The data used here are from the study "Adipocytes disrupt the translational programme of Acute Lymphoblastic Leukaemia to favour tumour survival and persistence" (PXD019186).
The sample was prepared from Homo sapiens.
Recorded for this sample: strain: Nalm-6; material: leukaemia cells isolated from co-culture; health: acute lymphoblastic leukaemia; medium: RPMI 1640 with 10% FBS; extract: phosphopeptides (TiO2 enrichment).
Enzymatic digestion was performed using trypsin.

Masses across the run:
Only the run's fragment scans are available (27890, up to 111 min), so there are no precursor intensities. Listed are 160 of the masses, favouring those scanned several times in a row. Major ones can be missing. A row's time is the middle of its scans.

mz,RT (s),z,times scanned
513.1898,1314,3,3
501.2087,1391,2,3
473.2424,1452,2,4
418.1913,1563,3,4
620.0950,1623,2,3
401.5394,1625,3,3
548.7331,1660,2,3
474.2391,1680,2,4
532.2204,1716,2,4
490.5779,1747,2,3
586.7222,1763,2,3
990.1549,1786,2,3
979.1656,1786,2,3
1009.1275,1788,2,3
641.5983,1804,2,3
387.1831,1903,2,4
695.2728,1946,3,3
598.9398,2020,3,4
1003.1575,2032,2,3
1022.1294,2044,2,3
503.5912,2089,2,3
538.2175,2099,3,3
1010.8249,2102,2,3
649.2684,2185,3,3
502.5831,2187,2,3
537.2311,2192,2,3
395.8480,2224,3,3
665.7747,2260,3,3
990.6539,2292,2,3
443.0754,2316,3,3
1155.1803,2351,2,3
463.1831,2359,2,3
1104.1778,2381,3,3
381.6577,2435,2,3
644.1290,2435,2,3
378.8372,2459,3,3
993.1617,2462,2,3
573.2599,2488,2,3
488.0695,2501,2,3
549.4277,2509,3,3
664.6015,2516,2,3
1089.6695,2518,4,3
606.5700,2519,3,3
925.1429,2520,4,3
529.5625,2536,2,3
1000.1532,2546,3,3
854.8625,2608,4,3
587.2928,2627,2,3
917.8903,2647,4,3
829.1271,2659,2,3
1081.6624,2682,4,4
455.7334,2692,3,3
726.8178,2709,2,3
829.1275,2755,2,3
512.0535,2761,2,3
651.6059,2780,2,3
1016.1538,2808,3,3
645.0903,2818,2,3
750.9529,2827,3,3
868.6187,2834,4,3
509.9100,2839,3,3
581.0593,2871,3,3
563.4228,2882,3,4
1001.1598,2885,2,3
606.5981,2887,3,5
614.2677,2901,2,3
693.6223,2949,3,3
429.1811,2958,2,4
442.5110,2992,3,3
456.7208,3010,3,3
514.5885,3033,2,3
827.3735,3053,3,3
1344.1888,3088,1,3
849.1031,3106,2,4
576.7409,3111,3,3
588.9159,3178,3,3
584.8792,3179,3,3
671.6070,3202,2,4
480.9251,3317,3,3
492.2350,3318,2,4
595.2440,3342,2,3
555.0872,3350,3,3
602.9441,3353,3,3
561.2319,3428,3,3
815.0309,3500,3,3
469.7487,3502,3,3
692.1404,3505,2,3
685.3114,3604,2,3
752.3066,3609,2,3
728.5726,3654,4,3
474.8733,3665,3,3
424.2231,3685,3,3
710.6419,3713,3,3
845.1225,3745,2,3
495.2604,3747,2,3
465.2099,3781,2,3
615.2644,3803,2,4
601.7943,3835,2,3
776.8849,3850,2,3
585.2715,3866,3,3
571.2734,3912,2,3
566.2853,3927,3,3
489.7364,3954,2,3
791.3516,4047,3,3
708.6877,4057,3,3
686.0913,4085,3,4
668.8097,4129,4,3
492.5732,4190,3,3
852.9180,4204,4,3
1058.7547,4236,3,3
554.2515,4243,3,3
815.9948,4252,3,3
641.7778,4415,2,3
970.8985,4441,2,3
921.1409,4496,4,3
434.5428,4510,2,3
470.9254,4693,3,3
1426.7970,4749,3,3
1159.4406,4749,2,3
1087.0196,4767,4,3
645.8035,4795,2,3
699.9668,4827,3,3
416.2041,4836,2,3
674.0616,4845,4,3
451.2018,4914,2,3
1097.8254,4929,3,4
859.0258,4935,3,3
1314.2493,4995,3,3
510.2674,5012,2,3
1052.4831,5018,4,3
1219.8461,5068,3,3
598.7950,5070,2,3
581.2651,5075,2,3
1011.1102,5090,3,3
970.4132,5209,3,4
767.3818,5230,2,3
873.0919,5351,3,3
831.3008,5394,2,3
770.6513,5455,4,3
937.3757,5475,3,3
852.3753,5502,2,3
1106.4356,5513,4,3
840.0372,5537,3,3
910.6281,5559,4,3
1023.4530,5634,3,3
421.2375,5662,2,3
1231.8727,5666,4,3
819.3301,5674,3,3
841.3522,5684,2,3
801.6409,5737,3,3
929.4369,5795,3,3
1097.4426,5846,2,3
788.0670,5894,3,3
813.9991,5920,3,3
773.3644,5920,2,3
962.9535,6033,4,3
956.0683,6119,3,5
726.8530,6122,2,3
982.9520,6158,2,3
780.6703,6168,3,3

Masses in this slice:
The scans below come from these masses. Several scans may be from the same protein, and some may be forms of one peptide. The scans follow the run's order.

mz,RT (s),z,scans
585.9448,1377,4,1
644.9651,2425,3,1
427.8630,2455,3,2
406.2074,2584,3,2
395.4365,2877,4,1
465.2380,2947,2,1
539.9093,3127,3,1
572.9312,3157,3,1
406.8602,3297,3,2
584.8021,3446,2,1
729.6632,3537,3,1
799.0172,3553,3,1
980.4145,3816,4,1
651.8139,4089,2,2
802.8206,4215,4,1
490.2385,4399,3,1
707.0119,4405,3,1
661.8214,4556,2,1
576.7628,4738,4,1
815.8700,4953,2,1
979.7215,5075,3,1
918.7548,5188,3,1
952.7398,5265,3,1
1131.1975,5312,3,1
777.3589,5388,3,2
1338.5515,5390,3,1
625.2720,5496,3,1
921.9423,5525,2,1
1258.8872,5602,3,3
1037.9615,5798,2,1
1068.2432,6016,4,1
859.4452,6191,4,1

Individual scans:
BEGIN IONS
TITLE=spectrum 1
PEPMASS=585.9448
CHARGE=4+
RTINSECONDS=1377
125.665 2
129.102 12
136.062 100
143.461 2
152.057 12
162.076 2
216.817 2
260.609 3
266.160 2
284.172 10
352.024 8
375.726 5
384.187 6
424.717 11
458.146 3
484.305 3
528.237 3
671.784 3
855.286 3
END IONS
Match: KDDS[+79.9663]HS[+79.9663]AEDS[+79.9663]EDEKEDHK
Confidence in the match: 45%
Assigned peaks:
284.172  y_2
528.237  y_4
129.102  y_1-H2O
266.160  y_2-H2O
384.187  y_6-H2O²⁺
671.784  y_11-H3PO4²⁺

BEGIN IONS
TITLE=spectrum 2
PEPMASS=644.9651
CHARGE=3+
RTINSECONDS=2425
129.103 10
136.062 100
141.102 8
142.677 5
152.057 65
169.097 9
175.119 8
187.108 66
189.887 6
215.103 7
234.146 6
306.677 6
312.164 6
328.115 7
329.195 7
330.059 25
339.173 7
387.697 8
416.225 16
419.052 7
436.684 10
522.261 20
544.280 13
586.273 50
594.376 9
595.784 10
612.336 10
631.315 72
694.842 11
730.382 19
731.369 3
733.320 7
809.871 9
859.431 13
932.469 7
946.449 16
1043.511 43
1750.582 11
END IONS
Match: PANKQS[+79.9663]PSPSEVSQSPGR
Confidence in the match: 80%
Close rivals: PANKQSPS[+79.9663]PSEVSQSPGR (prob. 20%)
The peaks do not settle the modification site.
Assigned peaks (top candidate):
175.119  y_1
329.195  y_3
416.225  y_4
544.280  y_5
631.315  y_6
730.382  y_7
859.431  y_8
946.449  y_9
1043.511  y_10
522.261  y_10²⁺
169.097  b_2
312.164  y_3-NH3
436.684  b_8-H2O²⁺
141.102  a_2

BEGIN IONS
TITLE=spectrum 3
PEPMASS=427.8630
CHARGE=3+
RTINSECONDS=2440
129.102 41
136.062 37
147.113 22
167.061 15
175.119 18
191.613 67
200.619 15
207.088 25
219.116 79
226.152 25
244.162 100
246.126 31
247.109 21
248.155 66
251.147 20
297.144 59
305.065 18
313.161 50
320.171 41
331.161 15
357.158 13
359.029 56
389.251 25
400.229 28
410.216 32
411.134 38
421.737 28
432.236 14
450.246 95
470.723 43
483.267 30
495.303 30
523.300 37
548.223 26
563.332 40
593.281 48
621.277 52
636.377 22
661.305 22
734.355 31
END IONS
Match: SRS[+79.9663]PIIHS[+79.9663]PK
Confidence in the match: 80%
Close rivals: S[+79.9663]RSPIIHS[+79.9663]PK (prob. 20%)
The peaks do not settle the modification site.
Assigned peaks (top candidate):
147.113  y_1
244.162  y_2
548.223  y_4
661.305  y_5
331.161  y_5²⁺
411.134  b_3
621.277  b_5
734.355  b_6
129.102  y_1-H2O
450.246  y_4-H3PO4
563.332  y_5-H3PO4
313.161  b_3-H3PO4
410.216  b_4-H3PO4
523.300  b_5-H3PO4
636.377  b_6-H3PO4
470.723  b_8-H3PO4²⁺
593.281  a_5
305.065  HS[+79.9663] internal

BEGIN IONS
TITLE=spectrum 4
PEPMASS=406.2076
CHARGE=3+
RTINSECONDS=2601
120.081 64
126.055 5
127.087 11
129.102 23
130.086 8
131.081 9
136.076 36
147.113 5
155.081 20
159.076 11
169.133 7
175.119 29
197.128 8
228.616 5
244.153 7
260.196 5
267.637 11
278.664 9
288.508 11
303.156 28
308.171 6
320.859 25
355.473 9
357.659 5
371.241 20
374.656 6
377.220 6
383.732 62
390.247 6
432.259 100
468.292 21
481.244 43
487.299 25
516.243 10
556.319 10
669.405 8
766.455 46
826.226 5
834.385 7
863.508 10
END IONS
Match: TGPPPIS[+79.9663]PSKR
Confidence in the match: 99%
Assigned peaks:
175.119  y_1
390.247  y_3
487.299  y_4
244.153  y_4²⁺
481.244  y_8²⁺
159.076  b_2
556.319  y_5-H3PO4
278.664  y_5-H3PO4²⁺
669.405  y_6-H3PO4
766.455  y_7-H3PO4
383.732  y_7-H3PO4²⁺
863.508  y_8-H3PO4
432.259  y_8-H3PO4²⁺
131.081  a_2
127.087  GP-CO internal
155.081  GP internal

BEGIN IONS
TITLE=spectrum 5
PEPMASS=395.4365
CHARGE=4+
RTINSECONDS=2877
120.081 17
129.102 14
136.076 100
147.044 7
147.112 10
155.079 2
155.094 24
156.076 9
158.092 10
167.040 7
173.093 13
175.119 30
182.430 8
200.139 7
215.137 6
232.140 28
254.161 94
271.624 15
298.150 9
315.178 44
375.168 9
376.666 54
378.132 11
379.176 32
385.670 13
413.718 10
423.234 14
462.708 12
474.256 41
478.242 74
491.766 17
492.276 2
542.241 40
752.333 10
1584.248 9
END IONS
Match: RPHT[+79.9663]PTPGIYM[+15.9949]GR
Confidence in the match: 70%
Close rivals: RPHTPT[+79.9663]PGIYM[+15.9949]GR (prob. 30%)
The peaks do not settle the modification site.
Assigned peaks (top candidate):
175.119  y_1
232.140  y_2
379.176  y_3
542.241  y_4
271.624  y_4²⁺
254.161  b_2
385.670  b_6²⁺
462.708  b_8²⁺
158.092  y_1-NH3
315.178  y_3-CH4SO
478.242  y_4-CH4SO
474.256  b_4-H3PO4
752.333  b_6-H2O
376.666  b_6-H2O²⁺
413.718  b_8-H3PO4²⁺
136.076  imm. Y

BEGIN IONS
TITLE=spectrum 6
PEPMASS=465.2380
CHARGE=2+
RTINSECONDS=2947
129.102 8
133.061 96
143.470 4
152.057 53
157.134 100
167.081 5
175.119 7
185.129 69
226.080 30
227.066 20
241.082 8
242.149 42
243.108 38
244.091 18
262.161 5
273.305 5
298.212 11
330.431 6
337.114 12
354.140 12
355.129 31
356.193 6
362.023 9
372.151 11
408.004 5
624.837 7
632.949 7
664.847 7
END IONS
Match: unassigned

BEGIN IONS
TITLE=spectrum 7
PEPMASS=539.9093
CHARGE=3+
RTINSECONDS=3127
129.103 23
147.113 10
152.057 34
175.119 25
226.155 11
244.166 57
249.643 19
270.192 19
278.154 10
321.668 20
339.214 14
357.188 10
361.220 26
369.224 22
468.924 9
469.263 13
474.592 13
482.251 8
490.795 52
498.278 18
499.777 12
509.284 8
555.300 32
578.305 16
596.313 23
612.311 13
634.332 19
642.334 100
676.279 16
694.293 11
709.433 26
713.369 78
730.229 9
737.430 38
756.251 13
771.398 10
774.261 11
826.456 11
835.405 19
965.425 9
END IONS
Match: RLS[+79.9663]S[+79.9663]TSLASGHSVR
Confidence in the match: 55%
Close rivals: RLS[+79.9663]STS[+79.9663]LASGHSVR (prob. 20%); RLS[+79.9663]ST[+79.9663]SLASGHSVR (prob. 15%)
The peaks do not settle the modification site.
Assigned peaks (top candidate):
175.119  y_1
361.220  y_3
498.278  y_4
249.643  y_4²⁺
555.300  y_5
278.154  y_5²⁺
642.334  y_6
321.668  y_6²⁺
713.369  y_7
357.188  y_7²⁺
826.456  y_8
270.192  b_2
339.214  b_3-H3PO4
694.293  b_6-H3PO4
774.261  b_6-H2O

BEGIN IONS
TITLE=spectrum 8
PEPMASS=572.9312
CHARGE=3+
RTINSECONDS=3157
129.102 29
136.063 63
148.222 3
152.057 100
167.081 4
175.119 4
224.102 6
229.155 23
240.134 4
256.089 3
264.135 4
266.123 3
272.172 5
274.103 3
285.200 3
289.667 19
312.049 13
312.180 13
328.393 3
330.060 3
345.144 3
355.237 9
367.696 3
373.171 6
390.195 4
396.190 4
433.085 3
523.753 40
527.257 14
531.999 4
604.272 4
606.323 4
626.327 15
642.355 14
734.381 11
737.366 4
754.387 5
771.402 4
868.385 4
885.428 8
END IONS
Match: [-17.0265]-QSKLS[+79.9663]PQMQVHQDK
Confidence in the match: 85%
Close rivals: [-17.0265]-QS[+79.9663]KLSPQMQVHQDK (prob. 5%)
The peaks do not settle the modification site.
Assigned peaks (top candidate):
390.195  y_3
527.257  y_4
264.135  y_4²⁺
626.327  y_5
754.387  y_6
885.428  y_7
129.102  y_1-H2O
373.171  y_3-NH3
737.366  y_6-NH3
606.323  b_6-H3PO4
734.381  b_7-H3PO4
367.696  b_7-H3PO4²⁺

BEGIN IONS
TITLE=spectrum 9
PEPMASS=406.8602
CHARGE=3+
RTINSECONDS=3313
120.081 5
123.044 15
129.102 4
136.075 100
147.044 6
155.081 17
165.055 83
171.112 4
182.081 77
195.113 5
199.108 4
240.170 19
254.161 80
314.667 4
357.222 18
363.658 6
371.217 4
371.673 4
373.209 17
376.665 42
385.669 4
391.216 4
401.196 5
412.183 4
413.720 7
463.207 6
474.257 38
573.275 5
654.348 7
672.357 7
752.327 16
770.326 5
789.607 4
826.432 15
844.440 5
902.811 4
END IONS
Match: RPHT[+79.9663]PTPGIY
Confidence in the match: 95%
Assigned peaks:
182.081  y_1
254.161  b_2
391.216  b_3
770.326  b_6
385.669  b_6²⁺
373.209  b_3-H2O
474.257  b_4-H3PO4
672.357  b_6-H3PO4
752.327  b_6-H2O
376.665  b_6-H2O²⁺
826.432  b_8-H3PO4
413.720  b_8-H3PO4²⁺
155.081  PG internal
171.112  GI internal
199.108  PT internal
136.075  imm. Y

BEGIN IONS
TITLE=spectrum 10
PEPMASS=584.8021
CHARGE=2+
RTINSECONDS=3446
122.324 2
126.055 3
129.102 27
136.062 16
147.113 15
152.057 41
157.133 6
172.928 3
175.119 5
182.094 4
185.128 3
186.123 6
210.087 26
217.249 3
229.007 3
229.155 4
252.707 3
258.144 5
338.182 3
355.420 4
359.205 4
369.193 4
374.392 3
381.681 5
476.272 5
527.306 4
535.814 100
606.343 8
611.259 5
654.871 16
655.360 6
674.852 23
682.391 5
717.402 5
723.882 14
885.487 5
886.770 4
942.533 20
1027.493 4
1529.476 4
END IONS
Match: KGS[+79.9663]VLQSIEK
Confidence in the match: 99%
Assigned peaks:
147.113  y_1
476.272  y_4
359.205  y_6²⁺
186.123  b_2
129.102  y_1-H2O
258.144  y_2-H2O
942.533  y_9-H3PO4
682.391  b_7-H3PO4
381.681  b_7-H2O²⁺
535.814  parent-H3PO4²⁺

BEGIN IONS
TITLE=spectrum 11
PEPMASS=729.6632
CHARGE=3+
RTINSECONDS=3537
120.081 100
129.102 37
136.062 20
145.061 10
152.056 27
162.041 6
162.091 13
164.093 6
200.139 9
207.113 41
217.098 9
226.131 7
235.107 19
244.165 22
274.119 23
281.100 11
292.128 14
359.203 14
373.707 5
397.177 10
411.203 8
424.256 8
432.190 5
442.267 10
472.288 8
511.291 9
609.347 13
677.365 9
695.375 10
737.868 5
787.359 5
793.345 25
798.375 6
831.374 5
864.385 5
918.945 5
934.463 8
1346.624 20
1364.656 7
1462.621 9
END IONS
Match: FSGFSAKPNNSGEAPSS[+79.9663]PTPK
Confidence in the match: 75%
Close rivals: FSGFSAKPNNSGEAPSSPT[+79.9663]PK (prob. 5%); FSGFSAKPNNSGEAPS[+79.9663]SPTPK (prob. 5%)
The peaks do not settle the modification site.
Assigned peaks (top candidate):
244.165  y_2
442.267  y_4
793.345  y_7
397.177  y_7²⁺
864.385  y_8
1462.621  y_14
831.374  y_16²⁺
235.107  b_2
292.128  b_3
129.102  y_1-H2O
424.256  y_4-H2O
511.291  y_5-H3PO4
695.375  y_7-H3PO4
217.098  b_2-H2O
274.119  b_3-H2O
207.113  a_2
145.061  SG internal
200.139  AK internal
120.081  imm. F

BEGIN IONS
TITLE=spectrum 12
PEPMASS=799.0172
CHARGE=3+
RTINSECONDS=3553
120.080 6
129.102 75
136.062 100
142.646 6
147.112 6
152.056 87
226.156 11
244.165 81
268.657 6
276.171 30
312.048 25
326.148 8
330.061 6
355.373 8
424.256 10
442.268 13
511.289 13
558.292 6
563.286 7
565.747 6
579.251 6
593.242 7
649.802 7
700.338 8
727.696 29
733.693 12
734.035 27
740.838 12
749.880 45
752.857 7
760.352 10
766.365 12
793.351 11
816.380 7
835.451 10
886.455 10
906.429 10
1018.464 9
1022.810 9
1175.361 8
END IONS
Match: KFSGFSAKPNNS[+79.9663]GEAPSS[+79.9663]PTPK
Confidence in the match: 30%
Close rivals: KFS[+79.9663]GFSAKPNNSGEAPSS[+79.9663]PTPK (prob. 20%); KFSGFS[+79.9663]AKPNNSGEAPSS[+79.9663]PTPK (prob. 20%); KFSGFSAKPNNSGEAPS[+79.9663]S[+79.9663]PTPK (prob. 5%)
The peaks do not settle the modification site.
Assigned peaks (top candidate):
147.112  y_1
244.165  y_2
442.268  y_4
793.351  y_7
276.171  b_2
129.102  y_1-H2O
226.156  y_2-H2O
424.256  y_4-H2O
511.289  y_5-H3PO4
835.451  b_8-H2O
752.857  b_15-H3PO4²⁺
766.365  parent-H3PO4³⁺
326.148  PNN internal
120.080  imm. F

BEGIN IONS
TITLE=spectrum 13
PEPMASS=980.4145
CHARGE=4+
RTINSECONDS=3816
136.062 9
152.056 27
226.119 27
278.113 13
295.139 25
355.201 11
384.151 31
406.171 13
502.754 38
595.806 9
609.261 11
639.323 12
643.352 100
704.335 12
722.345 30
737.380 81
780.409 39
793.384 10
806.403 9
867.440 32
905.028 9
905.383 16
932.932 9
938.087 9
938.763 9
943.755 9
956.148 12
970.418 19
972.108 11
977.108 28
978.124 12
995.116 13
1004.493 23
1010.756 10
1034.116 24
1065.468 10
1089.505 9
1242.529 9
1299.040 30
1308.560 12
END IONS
Match: ADQS[+79.9663]PQIATTLDDC[+57.0215]QQSDHSS[+79.9663]PVSSVHSHPGQSVR
Confidence in the match: 60%
Close rivals: ADQS[+79.9663]PQIATTLDDC[+57.0215]QQSDHS[+79.9663]SPVSSVHSHPGQSVR (prob. 10%); ADQS[+79.9663]PQIATTLDDC[+57.0215]QQS[+79.9663]DHSSPVSSVHSHPGQSVR (prob. 10%)
The peaks do not settle the modification site.
Assigned peaks (top candidate):
643.352  y_6
780.409  y_7
867.440  y_8
1004.493  y_9
502.754  y_9²⁺
595.806  y_11²⁺
639.323  y_12²⁺
737.380  y_14²⁺
932.932  y_17²⁺
905.028  y_24³⁺
384.151  b_4-H3PO4
609.261  b_6-H3PO4
722.345  b_7-H3PO4
793.384  b_8-H3PO4
226.119  PQ internal

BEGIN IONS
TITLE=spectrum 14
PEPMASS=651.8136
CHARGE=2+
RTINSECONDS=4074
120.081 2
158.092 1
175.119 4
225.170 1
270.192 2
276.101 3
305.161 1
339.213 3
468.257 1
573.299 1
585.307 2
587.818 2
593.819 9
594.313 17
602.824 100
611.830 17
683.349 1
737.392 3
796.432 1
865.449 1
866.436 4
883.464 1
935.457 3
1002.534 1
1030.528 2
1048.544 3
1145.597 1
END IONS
Match: RLS[+79.9663]ESQLSFR
Confidence in the match: 99%
Assigned peaks:
175.119  y_1
737.392  y_6
866.436  y_7
270.192  b_2
158.092  y_1-NH3
305.161  y_2-NH3
935.457  y_8-H3PO4
1048.544  y_9-H3PO4
339.213  b_3-H3PO4
468.257  b_4-H3PO4
683.349  b_6-H3PO4
796.432  b_7-H3PO4
883.464  b_8-H3PO4
1030.528  b_9-H3PO4
602.824  parent-H3PO4²⁺
120.081  imm. F

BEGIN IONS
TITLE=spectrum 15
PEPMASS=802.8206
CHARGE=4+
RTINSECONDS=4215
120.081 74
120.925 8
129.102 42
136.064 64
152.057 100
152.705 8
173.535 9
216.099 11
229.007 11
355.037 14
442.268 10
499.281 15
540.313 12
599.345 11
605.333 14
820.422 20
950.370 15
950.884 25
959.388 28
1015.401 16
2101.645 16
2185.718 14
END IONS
Match: KVVDYSQFQES[+79.9663]DDADEDY[+79.9663]GRDSGPPTK
Confidence in the match: 20%
Close rivals: KVVDYSQFQES[+79.9663]DDADEDYGRDS[+79.9663]GPPTK (prob. 15%); KVVDYSQFQESDDADEDY[+79.9663]GRDS[+79.9663]GPPTK (prob. 10%)
The peaks do not settle the modification site.
Assigned peaks (top candidate):
499.281  y_5
442.268  b_4
605.333  b_5
820.422  b_7
129.102  y_1-H2O
120.081  imm. F

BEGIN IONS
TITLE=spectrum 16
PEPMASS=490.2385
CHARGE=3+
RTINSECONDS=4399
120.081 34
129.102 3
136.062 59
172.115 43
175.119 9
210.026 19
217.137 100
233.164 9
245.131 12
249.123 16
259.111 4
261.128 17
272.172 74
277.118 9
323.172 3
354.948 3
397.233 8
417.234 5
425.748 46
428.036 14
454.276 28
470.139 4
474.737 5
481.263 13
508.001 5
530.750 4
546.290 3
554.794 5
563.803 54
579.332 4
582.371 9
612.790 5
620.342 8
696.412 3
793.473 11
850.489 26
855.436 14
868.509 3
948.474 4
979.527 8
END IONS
Match: MIFEGPNKLS[+79.9663]PR
Confidence in the match: 99%
Assigned peaks:
175.119  y_1
272.172  y_2
948.474  y_8
474.737  y_8²⁺
612.790  y_10²⁺
245.131  b_2
454.276  y_4-H3PO4
582.371  y_5-H3PO4
696.412  y_6-H3PO4
793.473  y_7-H3PO4
397.233  y_7-H3PO4²⁺
850.489  y_8-H3PO4
425.748  y_8-H3PO4²⁺
979.527  y_9-H3PO4
530.750  y_9-NH3²⁺
563.803  y_10-H3PO4²⁺
620.342  y_11-H3PO4²⁺
217.137  a_2
249.123  FE-CO internal
277.118  FE internal
120.081  imm. F

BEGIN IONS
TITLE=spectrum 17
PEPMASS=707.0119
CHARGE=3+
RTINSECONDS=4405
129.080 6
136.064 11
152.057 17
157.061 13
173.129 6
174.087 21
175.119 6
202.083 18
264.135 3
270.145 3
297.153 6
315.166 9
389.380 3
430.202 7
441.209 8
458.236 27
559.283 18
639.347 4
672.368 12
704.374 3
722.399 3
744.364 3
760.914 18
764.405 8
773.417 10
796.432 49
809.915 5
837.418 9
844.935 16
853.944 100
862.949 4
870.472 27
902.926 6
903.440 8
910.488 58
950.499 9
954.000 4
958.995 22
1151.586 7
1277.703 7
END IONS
Match: NSLDASRPAGLS[+79.9663]PTLTPGER
Confidence in the match: 99%
Assigned peaks:
175.119  y_1
458.236  y_4
559.283  y_5
672.368  y_6
773.417  y_7
870.472  y_8
902.926  y_17²⁺
202.083  b_2
315.166  b_3
744.364  b_7
441.209  y_4-NH3
1277.703  y_13-H3PO4
639.347  y_13-H3PO4²⁺
760.914  y_15-H3PO4²⁺
796.432  y_16-H3PO4²⁺
853.944  y_17-H3PO4²⁺
910.488  y_18-H3PO4²⁺
954.000  y_19-H3PO4²⁺
297.153  b_3-H2O
1151.586  b_12-H3PO4
174.087  a_2

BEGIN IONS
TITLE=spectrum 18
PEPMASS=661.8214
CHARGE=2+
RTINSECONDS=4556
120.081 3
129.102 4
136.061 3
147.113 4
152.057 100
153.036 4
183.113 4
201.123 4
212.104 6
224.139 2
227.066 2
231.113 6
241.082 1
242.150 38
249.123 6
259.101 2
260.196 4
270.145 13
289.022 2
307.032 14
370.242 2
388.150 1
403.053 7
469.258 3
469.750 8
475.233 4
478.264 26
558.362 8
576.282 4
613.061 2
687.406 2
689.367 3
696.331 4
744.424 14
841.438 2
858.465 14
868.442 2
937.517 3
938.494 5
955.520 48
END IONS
Match: SS[+79.9663]LPNGEGLQLK
Confidence in the match: 55%
Close rivals: S[+79.9663]SLPNGEGLQLK (prob. 40%)
The peaks do not settle the modification site.
Assigned peaks (top candidate):
147.113  y_1
260.196  y_2
558.362  y_5
687.406  y_6
744.424  y_7
858.465  y_8
955.520  y_9
478.264  y_9²⁺
129.102  y_1-H2O
370.242  y_3-H2O
841.438  y_8-NH3
937.517  y_9-H2O
938.494  y_9-NH3
469.258  y_9-H2O²⁺
469.750  y_9-NH3²⁺
270.145  b_3-H3PO4
212.104  PN internal
242.150  LQ internal

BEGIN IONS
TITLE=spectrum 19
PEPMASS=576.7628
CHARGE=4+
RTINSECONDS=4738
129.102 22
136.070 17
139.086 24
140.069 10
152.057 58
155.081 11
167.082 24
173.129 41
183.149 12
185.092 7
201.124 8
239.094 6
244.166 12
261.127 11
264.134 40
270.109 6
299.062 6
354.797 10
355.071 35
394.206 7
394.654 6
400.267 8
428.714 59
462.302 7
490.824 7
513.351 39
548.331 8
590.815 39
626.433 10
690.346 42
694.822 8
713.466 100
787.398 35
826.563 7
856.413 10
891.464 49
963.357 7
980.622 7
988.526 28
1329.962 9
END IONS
Match: ET[+79.9663]ADSHENNMDGPISLIRPK
Confidence in the match: 50%
Close rivals: ETADS[+79.9663]HENNMDGPISLIRPK (prob. 40%)
The peaks do not settle the modification site.
Assigned peaks (top candidate):
244.166  y_2
400.267  y_3
513.351  y_4
626.433  y_5
713.466  y_6
826.563  y_7
462.302  y_8²⁺
980.622  y_9
490.824  y_9²⁺
548.331  y_10²⁺
129.102  y_1-H2O
270.109  DGP internal

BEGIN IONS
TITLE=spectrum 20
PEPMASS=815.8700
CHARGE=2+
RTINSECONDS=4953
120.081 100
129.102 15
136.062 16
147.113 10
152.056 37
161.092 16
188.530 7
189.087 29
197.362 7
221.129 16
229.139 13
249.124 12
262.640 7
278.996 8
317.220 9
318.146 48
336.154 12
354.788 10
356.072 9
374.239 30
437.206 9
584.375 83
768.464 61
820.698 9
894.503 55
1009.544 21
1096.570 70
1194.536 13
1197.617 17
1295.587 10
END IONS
Match: TSFTSDGS[+79.9663]PSPLGGIK
Confidence in the match: 98%
Assigned peaks:
147.113  y_1
317.220  y_3
374.239  y_4
584.375  y_6
768.464  y_8
1194.536  y_12
1295.587  y_13
189.087  b_2
336.154  b_3
437.206  b_4
129.102  y_1-H2O
894.503  y_10-H3PO4
1009.544  y_11-H3PO4
1096.570  y_12-H3PO4
1197.617  y_13-H3PO4
318.146  b_3-H2O
161.092  a_2
221.129  FT-CO internal
249.124  FT internal
120.081  imm. F

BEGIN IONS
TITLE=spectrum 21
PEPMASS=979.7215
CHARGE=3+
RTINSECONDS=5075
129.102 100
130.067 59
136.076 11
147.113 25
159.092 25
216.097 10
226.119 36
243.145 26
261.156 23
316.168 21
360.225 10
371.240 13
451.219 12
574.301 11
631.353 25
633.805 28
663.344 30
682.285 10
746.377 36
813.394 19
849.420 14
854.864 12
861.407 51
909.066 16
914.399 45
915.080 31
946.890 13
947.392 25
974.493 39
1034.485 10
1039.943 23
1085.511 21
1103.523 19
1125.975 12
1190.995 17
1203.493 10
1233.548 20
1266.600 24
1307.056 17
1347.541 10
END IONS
Match: KNTFTAWS[+79.9663]DEES[+79.9663]DYEIDDRDVNK
Confidence in the match: 98%
Assigned peaks:
147.113  y_1
261.156  y_2
360.225  y_3
631.353  y_5
746.377  y_6
861.407  y_7
974.493  y_8
1103.523  y_9
1266.600  y_10
633.805  y_10²⁺
243.145  b_2
663.344  b_6
849.420  b_7
129.102  y_1-H2O
1085.511  y_9-H2O
854.864  y_14-H3PO4²⁺
226.119  b_2-NH3
574.301  b_5-H2O
216.097  NT internal
136.076  imm. Y
159.092  imm. W

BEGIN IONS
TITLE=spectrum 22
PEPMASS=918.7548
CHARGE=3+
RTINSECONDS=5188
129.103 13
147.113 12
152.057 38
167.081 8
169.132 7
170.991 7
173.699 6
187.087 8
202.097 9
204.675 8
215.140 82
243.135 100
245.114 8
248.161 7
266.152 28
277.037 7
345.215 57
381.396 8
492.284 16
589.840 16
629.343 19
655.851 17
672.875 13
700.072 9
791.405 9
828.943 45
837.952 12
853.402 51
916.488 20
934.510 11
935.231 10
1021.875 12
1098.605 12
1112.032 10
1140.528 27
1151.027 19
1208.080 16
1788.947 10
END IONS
Match: LEITS[+79.9663]ENGEKSDDGTQDLLHFPTK
Confidence in the match: 30%
Close rivals: LEITSENGEKS[+79.9663]DDGTQDLLHFPTK (prob. 30%); LEIT[+79.9663]SENGEKSDDGTQDLLHFPTK (prob. 15%); LEITSENGEKSDDGT[+79.9663]QDLLHFPTK (prob. 10%)
The peaks do not settle the modification site.
Assigned peaks (top candidate):
147.113  y_1
248.161  y_2
345.215  y_3
492.284  y_4
629.343  y_5
1098.605  y_9
243.135  b_2
129.103  y_1-H2O
215.140  a_2

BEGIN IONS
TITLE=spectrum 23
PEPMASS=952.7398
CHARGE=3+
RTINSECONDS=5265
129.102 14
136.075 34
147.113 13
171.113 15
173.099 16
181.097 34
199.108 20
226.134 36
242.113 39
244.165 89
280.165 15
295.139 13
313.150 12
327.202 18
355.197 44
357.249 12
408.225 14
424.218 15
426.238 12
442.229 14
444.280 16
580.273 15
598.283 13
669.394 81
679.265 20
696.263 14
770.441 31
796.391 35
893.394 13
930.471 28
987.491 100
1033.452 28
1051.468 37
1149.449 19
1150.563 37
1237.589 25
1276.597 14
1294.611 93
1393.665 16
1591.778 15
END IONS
Match: TAS[+79.9663]ISSS[+79.9663]PSEGTPTVGSYGC[+57.0215]TPQSLPK
Confidence in the match: 40%
Close rivals: T[+79.9663]ASISSS[+79.9663]PSEGTPTVGSYGC[+57.0215]TPQSLPK (prob. 15%); TAS[+79.9663]ISS[+79.9663]SPSEGTPTVGSYGC[+57.0215]TPQSLPK (prob. 5%); TASISS[+79.9663]S[+79.9663]PSEGTPTVGSYGC[+57.0215]TPQSLPK (prob. 5%)
The peaks do not settle the modification site.
Assigned peaks (top candidate):
147.113  y_1
244.165  y_2
357.249  y_3
444.280  y_4
669.394  y_6
770.441  y_7
930.471  y_8
987.491  y_9
1150.563  y_10
1237.589  y_11
1294.611  y_12
1393.665  y_13
1591.778  y_15
796.391  y_15²⁺
129.102  y_1-H2O
1276.597  y_12-H2O
242.113  b_3-H3PO4
355.197  b_4-H3PO4
442.229  b_5-H3PO4
696.263  b_7-H3PO4
171.113  TP-CO internal
181.097  TP-H2O internal
199.108  TP internal
295.139  PQS-H2O internal
313.150  PQS internal
426.238  PQSL internal
136.075  imm. Y

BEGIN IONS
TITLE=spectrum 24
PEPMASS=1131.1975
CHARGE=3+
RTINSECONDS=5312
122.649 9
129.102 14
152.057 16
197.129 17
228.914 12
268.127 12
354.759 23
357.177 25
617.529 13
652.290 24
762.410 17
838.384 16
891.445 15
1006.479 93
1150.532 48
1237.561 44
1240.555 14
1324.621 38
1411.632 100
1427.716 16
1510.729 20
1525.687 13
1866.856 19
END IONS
Match: KLSTTGSSDSIT[+79.9663]PVAPTSAVSSSGSPASVMTNMR
Confidence in the match: 20%
Close rivals: KLSTTGSSDS[+79.9663]ITPVAPTSAVSSSGSPASVMTNMR (prob. 15%); KLS[+79.9663]TTGSSDSITPVAPTSAVSSSGSPASVMTNMR (prob. 15%); KLSTTGS[+79.9663]SDSITPVAPTSAVSSSGSPASVMTNMR (prob. 10%)
The peaks do not settle the modification site.
Assigned peaks (top candidate):
652.290  y_5
838.384  y_7
1006.479  y_9
1150.532  y_11
1237.561  y_12
1324.621  y_13
1411.632  y_14
1866.856  y_19
762.410  b_8
1525.687  b_15
1240.555  b_12-H2O
1427.716  b_15-H3PO4
197.129  PV internal
357.177  APTS internal

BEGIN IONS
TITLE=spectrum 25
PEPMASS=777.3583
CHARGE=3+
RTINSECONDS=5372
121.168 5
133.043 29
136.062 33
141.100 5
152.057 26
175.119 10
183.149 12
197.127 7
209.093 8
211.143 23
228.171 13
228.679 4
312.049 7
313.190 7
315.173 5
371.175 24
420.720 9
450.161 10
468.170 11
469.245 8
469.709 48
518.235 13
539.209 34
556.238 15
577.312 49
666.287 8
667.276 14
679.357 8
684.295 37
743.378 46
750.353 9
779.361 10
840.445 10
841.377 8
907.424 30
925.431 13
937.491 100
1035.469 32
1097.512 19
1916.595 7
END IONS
Match: QPDSGAQIQPLC[+57.0215]PPPS[+79.9663]PGTFR
Confidence in the match: 90%
Assigned peaks:
175.119  y_1
577.312  y_5
469.709  y_8²⁺
1035.469  y_9
518.235  y_9²⁺
556.238  b_6
684.295  b_7
925.431  b_9
743.378  y_7-H3PO4
840.445  y_8-H3PO4
420.720  y_8-H3PO4²⁺
937.491  y_9-H3PO4
469.245  y_9-H3PO4²⁺
1097.512  y_10-H3PO4
209.093  b_2-NH3
468.170  b_5-NH3
539.209  b_6-NH3
666.287  b_7-H2O
667.276  b_7-NH3
779.361  b_8-H2O
907.424  b_9-H2O
183.149  PL-CO internal
211.143  PL internal
371.175  PLC[+57.0215] internal
133.043  imm. C(cam)

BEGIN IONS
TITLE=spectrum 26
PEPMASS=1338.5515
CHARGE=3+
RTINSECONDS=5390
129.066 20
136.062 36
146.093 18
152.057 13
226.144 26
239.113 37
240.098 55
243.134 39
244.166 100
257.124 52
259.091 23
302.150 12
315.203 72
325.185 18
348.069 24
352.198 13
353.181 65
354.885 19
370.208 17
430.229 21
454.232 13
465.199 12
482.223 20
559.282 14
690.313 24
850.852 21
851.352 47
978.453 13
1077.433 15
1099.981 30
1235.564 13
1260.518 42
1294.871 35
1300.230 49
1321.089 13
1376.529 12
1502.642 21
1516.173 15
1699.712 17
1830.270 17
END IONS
Match: QQLEEEEENFSRPQIDENPLDDNS[+79.9663]EEEMEDAPK
Confidence in the match: 90%
Assigned peaks:
244.166  y_2
315.203  y_3
430.229  y_4
690.313  y_6
1077.433  y_9
257.124  b_2
370.208  b_3
850.852  y_15-H3PO4²⁺
1830.270  y_31-H3PO4²⁺
239.113  b_2-H2O
240.098  b_2-NH3
352.198  b_3-H2O
353.181  b_3-NH3
482.223  b_4-NH3
1502.642  b_12-NH3
1099.981  b_18-NH3²⁺
243.134  LE internal
259.091  EE internal
325.185  NPL internal
454.232  PQID internal

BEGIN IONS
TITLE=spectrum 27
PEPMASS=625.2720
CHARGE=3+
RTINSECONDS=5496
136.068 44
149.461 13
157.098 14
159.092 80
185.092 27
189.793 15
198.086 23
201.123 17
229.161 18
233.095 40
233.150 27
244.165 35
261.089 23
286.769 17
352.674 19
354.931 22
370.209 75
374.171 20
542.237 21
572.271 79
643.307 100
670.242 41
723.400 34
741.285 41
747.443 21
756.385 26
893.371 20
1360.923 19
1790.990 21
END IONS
Match: EMLWGSSTQLASDGS[+79.9663]PK
Confidence in the match: 99%
Assigned peaks:
244.165  y_2
670.242  y_6
741.285  y_7
542.237  y_10²⁺
261.089  b_2
374.171  b_3
157.098  y_3-H3PO4²⁺
370.209  y_4-H3PO4
643.307  y_7-H3PO4
756.385  y_8-H3PO4
233.095  a_2
159.092  imm. W

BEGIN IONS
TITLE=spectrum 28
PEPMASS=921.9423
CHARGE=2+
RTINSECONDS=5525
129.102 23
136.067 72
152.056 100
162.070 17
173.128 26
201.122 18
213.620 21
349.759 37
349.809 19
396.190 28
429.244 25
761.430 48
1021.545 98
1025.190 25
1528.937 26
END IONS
Match: TVQPTQS[+79.9663]PYPTQLFR
Confidence in the match: 55%
Assigned peaks:
761.430  y_6
1021.545  y_8
201.122  b_2
173.128  a_2

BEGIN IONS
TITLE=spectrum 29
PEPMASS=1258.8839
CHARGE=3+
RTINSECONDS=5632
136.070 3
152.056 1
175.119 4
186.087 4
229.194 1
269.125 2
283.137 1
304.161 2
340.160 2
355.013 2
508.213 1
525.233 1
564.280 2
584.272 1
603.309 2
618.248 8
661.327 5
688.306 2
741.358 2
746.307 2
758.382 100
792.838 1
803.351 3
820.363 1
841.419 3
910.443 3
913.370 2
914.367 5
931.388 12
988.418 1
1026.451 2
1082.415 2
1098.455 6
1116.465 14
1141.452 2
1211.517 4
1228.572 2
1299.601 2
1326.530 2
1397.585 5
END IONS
Match: GQPGNAYDGAGQPSAAYLSMSQGAVANANST[+79.9663]PPPYER
Confidence in the match: 70%
Close rivals: GQPGNAYDGAGQPSAAYLSMSQGAVANANS[+79.9663]TPPPYER (prob. 15%)
The peaks do not settle the modification site.
Assigned peaks (top candidate):
175.119  y_1
304.161  y_2
564.280  y_4
661.327  y_5
758.382  y_6
1211.517  y_10
186.087  b_2
283.137  b_3
340.160  b_4
525.233  b_6
688.306  b_7
931.388  b_10
988.418  b_11
1116.465  b_12
741.358  y_6-NH3
841.419  y_7-H3PO4
803.351  y_15-H2O²⁺
508.213  b_6-NH3
913.370  b_10-H2O
914.367  b_10-NH3
1098.455  b_12-H2O
269.125  PGN internal
584.272  PPPYE internal
603.309  PSAAYL internal
618.248  PGNAYD internal

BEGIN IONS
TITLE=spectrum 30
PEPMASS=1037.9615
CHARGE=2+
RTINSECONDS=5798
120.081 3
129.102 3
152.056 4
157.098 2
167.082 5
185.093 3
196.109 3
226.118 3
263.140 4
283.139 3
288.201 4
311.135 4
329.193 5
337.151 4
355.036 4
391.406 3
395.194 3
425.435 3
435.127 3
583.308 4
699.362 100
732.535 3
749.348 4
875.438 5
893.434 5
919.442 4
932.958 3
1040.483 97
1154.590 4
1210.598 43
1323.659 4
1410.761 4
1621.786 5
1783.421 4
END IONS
Match: TS[+79.9663]PSPDSLGLPEDPC[+57.0215]LGPR
Confidence in the match: 45%
Close rivals: TSPS[+79.9663]PDSLGLPEDPC[+57.0215]LGPR (prob. 30%); T[+79.9663]SPSPDSLGLPEDPC[+57.0215]LGPR (prob. 10%)
The peaks do not settle the modification site.
Assigned peaks (top candidate):
329.193  y_3
699.362  y_6
1040.483  y_9
1210.598  y_11
1323.659  y_12
435.127  b_4-H2O
157.098  PS-CO internal
167.082  PS-H2O internal
185.093  PS internal
583.308  PDSLGL internal

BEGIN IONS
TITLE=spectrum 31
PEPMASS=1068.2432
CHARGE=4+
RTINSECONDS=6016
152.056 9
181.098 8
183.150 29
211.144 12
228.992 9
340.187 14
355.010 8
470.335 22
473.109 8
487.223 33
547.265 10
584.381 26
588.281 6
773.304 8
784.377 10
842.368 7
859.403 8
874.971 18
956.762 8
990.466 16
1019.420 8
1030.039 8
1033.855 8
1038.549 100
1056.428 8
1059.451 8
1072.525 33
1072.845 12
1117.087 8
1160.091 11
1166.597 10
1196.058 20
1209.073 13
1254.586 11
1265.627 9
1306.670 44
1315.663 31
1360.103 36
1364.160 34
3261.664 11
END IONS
Match: unknown

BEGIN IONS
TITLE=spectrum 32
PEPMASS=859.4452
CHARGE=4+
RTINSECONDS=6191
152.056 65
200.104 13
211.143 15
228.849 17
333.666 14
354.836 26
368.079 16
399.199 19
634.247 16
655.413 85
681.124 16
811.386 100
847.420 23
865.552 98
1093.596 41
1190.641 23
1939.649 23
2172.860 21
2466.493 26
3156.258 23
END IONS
Match: QAQAPTS[+79.9663]PPPPPPPLKAEQEEEGLPLPLANIK
Confidence in the match: 55%
Close rivals: QAQAPT[+79.9663]SPPPPPPPLKAEQEEEGLPLPLANIK (prob. 5%)
The peaks do not settle the modification site.
Assigned peaks (top candidate):
655.413  y_6
865.552  y_8
1093.596  y_20²⁺
1190.641  y_22²⁺
200.104  b_2
399.199  b_4
211.143  PL internal

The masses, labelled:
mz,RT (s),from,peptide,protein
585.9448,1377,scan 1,KDDS[+79.9663]HS[+79.9663]AEDS[+79.9663]EDEKEDHK (only a guess),"NUCKS1, if the peptide is right"
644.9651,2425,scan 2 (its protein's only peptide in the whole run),PANKQS[+79.9663]PSPSEVSQSPGR (site uncertain),BRPF1 (rests on one peptide)
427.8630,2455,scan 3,SRS[+79.9663]PIIHS[+79.9663]PK (site uncertain),PCF11
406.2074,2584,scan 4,TGPPPIS[+79.9663]PSKR,VGLL4
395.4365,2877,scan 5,RPHT[+79.9663]PTPGIYM[+15.9949]GR (site uncertain),TRA2B
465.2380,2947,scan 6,unknown,-
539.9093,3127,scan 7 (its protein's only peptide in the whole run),RLS[+79.9663]S[+79.9663]TSLASGHSVR (site uncertain),PRKD2 (rests on one peptide)
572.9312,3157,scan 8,[-17.0265]-QSKLS[+79.9663]PQMQVHQDK (site uncertain),BPTF
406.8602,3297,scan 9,RPHT[+79.9663]PTPGIY,TRA2B
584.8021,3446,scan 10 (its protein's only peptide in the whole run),KGS[+79.9663]VLQSIEK,LRIF1 (rests on one peptide)
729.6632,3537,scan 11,FSGFSAKPNNSGEAPSS[+79.9663]PTPK (site uncertain),LIG3
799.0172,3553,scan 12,KFSGFSAKPNNS[+79.9663]GEAPSS[+79.9663]PTPK (only a guess),"LIG3, if the peptide is right"
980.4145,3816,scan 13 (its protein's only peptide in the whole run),ADQS[+79.9663]PQIATTLDDC[+57.0215]QQSDHSS[+79.9663]PVSSVHSHPGQSVR (uncertain),"KAT6B, if the peptide is right (rests on one peptide)"
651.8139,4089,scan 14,RLS[+79.9663]ESQLSFR,RBM14
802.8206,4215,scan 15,KVVDYSQFQES[+79.9663]DDADEDY[+79.9663]GRDSGPPTK (only a guess),"NUCKS1, if the peptide is right"
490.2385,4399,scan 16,MIFEGPNKLS[+79.9663]PR,PCF11
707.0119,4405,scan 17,NSLDASRPAGLS[+79.9663]PTLTPGER,VGLL4
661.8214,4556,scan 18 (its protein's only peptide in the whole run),SS[+79.9663]LPNGEGLQLK (site uncertain),PPM1H (rests on one peptide)
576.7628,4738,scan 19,ET[+79.9663]ADSHENNMDGPISLIRPK (site uncertain),IKZF2
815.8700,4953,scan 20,TSFTSDGS[+79.9663]PSPLGGIK,XRN2
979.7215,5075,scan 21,KNTFTAWS[+79.9663]DEES[+79.9663]DYEIDDRDVNK,LARP1
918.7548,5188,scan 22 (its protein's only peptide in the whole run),LEITS[+79.9663]ENGEKSDDGTQDLLHFPTK (site uncertain),PRDM10 (rests on one peptide)
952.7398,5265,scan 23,TAS[+79.9663]ISSS[+79.9663]PSEGTPTVGSYGC[+57.0215]TPQSLPK (only a guess),"LARP1, if the peptide is right"
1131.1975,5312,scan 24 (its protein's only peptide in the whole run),KLSTTGSSDSIT[+79.9663]PVAPTSAVSSSGSPASVMTNMR (only a guess),"TSC22D1, if the peptide is right (rests on one peptide)"
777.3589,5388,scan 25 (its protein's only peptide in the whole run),QPDSGAQIQPLC[+57.0215]PPPS[+79.9663]PGTFR,NIBAN3 (or a close relative) (rests on one peptide)
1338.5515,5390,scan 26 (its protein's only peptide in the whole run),QQLEEEEENFSRPQIDENPLDDNS[+79.9663]EEEMEDAPK,DNAJC21 (rests on one peptide)
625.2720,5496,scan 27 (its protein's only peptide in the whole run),EMLWGSSTQLASDGS[+79.9663]PK,DOCK11 (rests on one peptide)
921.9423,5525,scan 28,TVQPTQS[+79.9663]PYPTQLFR (uncertain),"ELF1, if the peptide is right"
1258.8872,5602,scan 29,GQPGNAYDGAGQPSAAYLSMSQGAVANANST[+79.9663]PPPYER (uncertain),"RBM14, if the peptide is right"
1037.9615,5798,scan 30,TS[+79.9663]PSPDSLGLPEDPC[+57.0215]LGPR (site uncertain),CARMIL2
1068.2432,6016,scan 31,unknown,-
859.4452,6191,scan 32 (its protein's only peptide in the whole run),QAQAPTS[+79.9663]PPPPPPPLKAEQEEEGLPLPLANIK (uncertain),"ZNF579, if the peptide is right (rests on one peptide)"

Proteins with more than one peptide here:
- Scans 3 and 16: 2 peptides of Pre-mRNA cleavage complex 2 protein Pcf11 (PCF11, O94913). These scans cover residues 487-496 and 768-779 of its 1555 residues.
- Scans 4 and 17: 2 peptides of Transcription cofactor vestigial-like protein 4 (VGLL4, Q14135). These scans cover residues 46-56 and 138-157 of its 290 residues.
- Scans 5 and 9: 2 peptides of Transformer-2 protein homolog beta (TRA2B, P62995). These scans cover residues 198-210 of its 288 residues.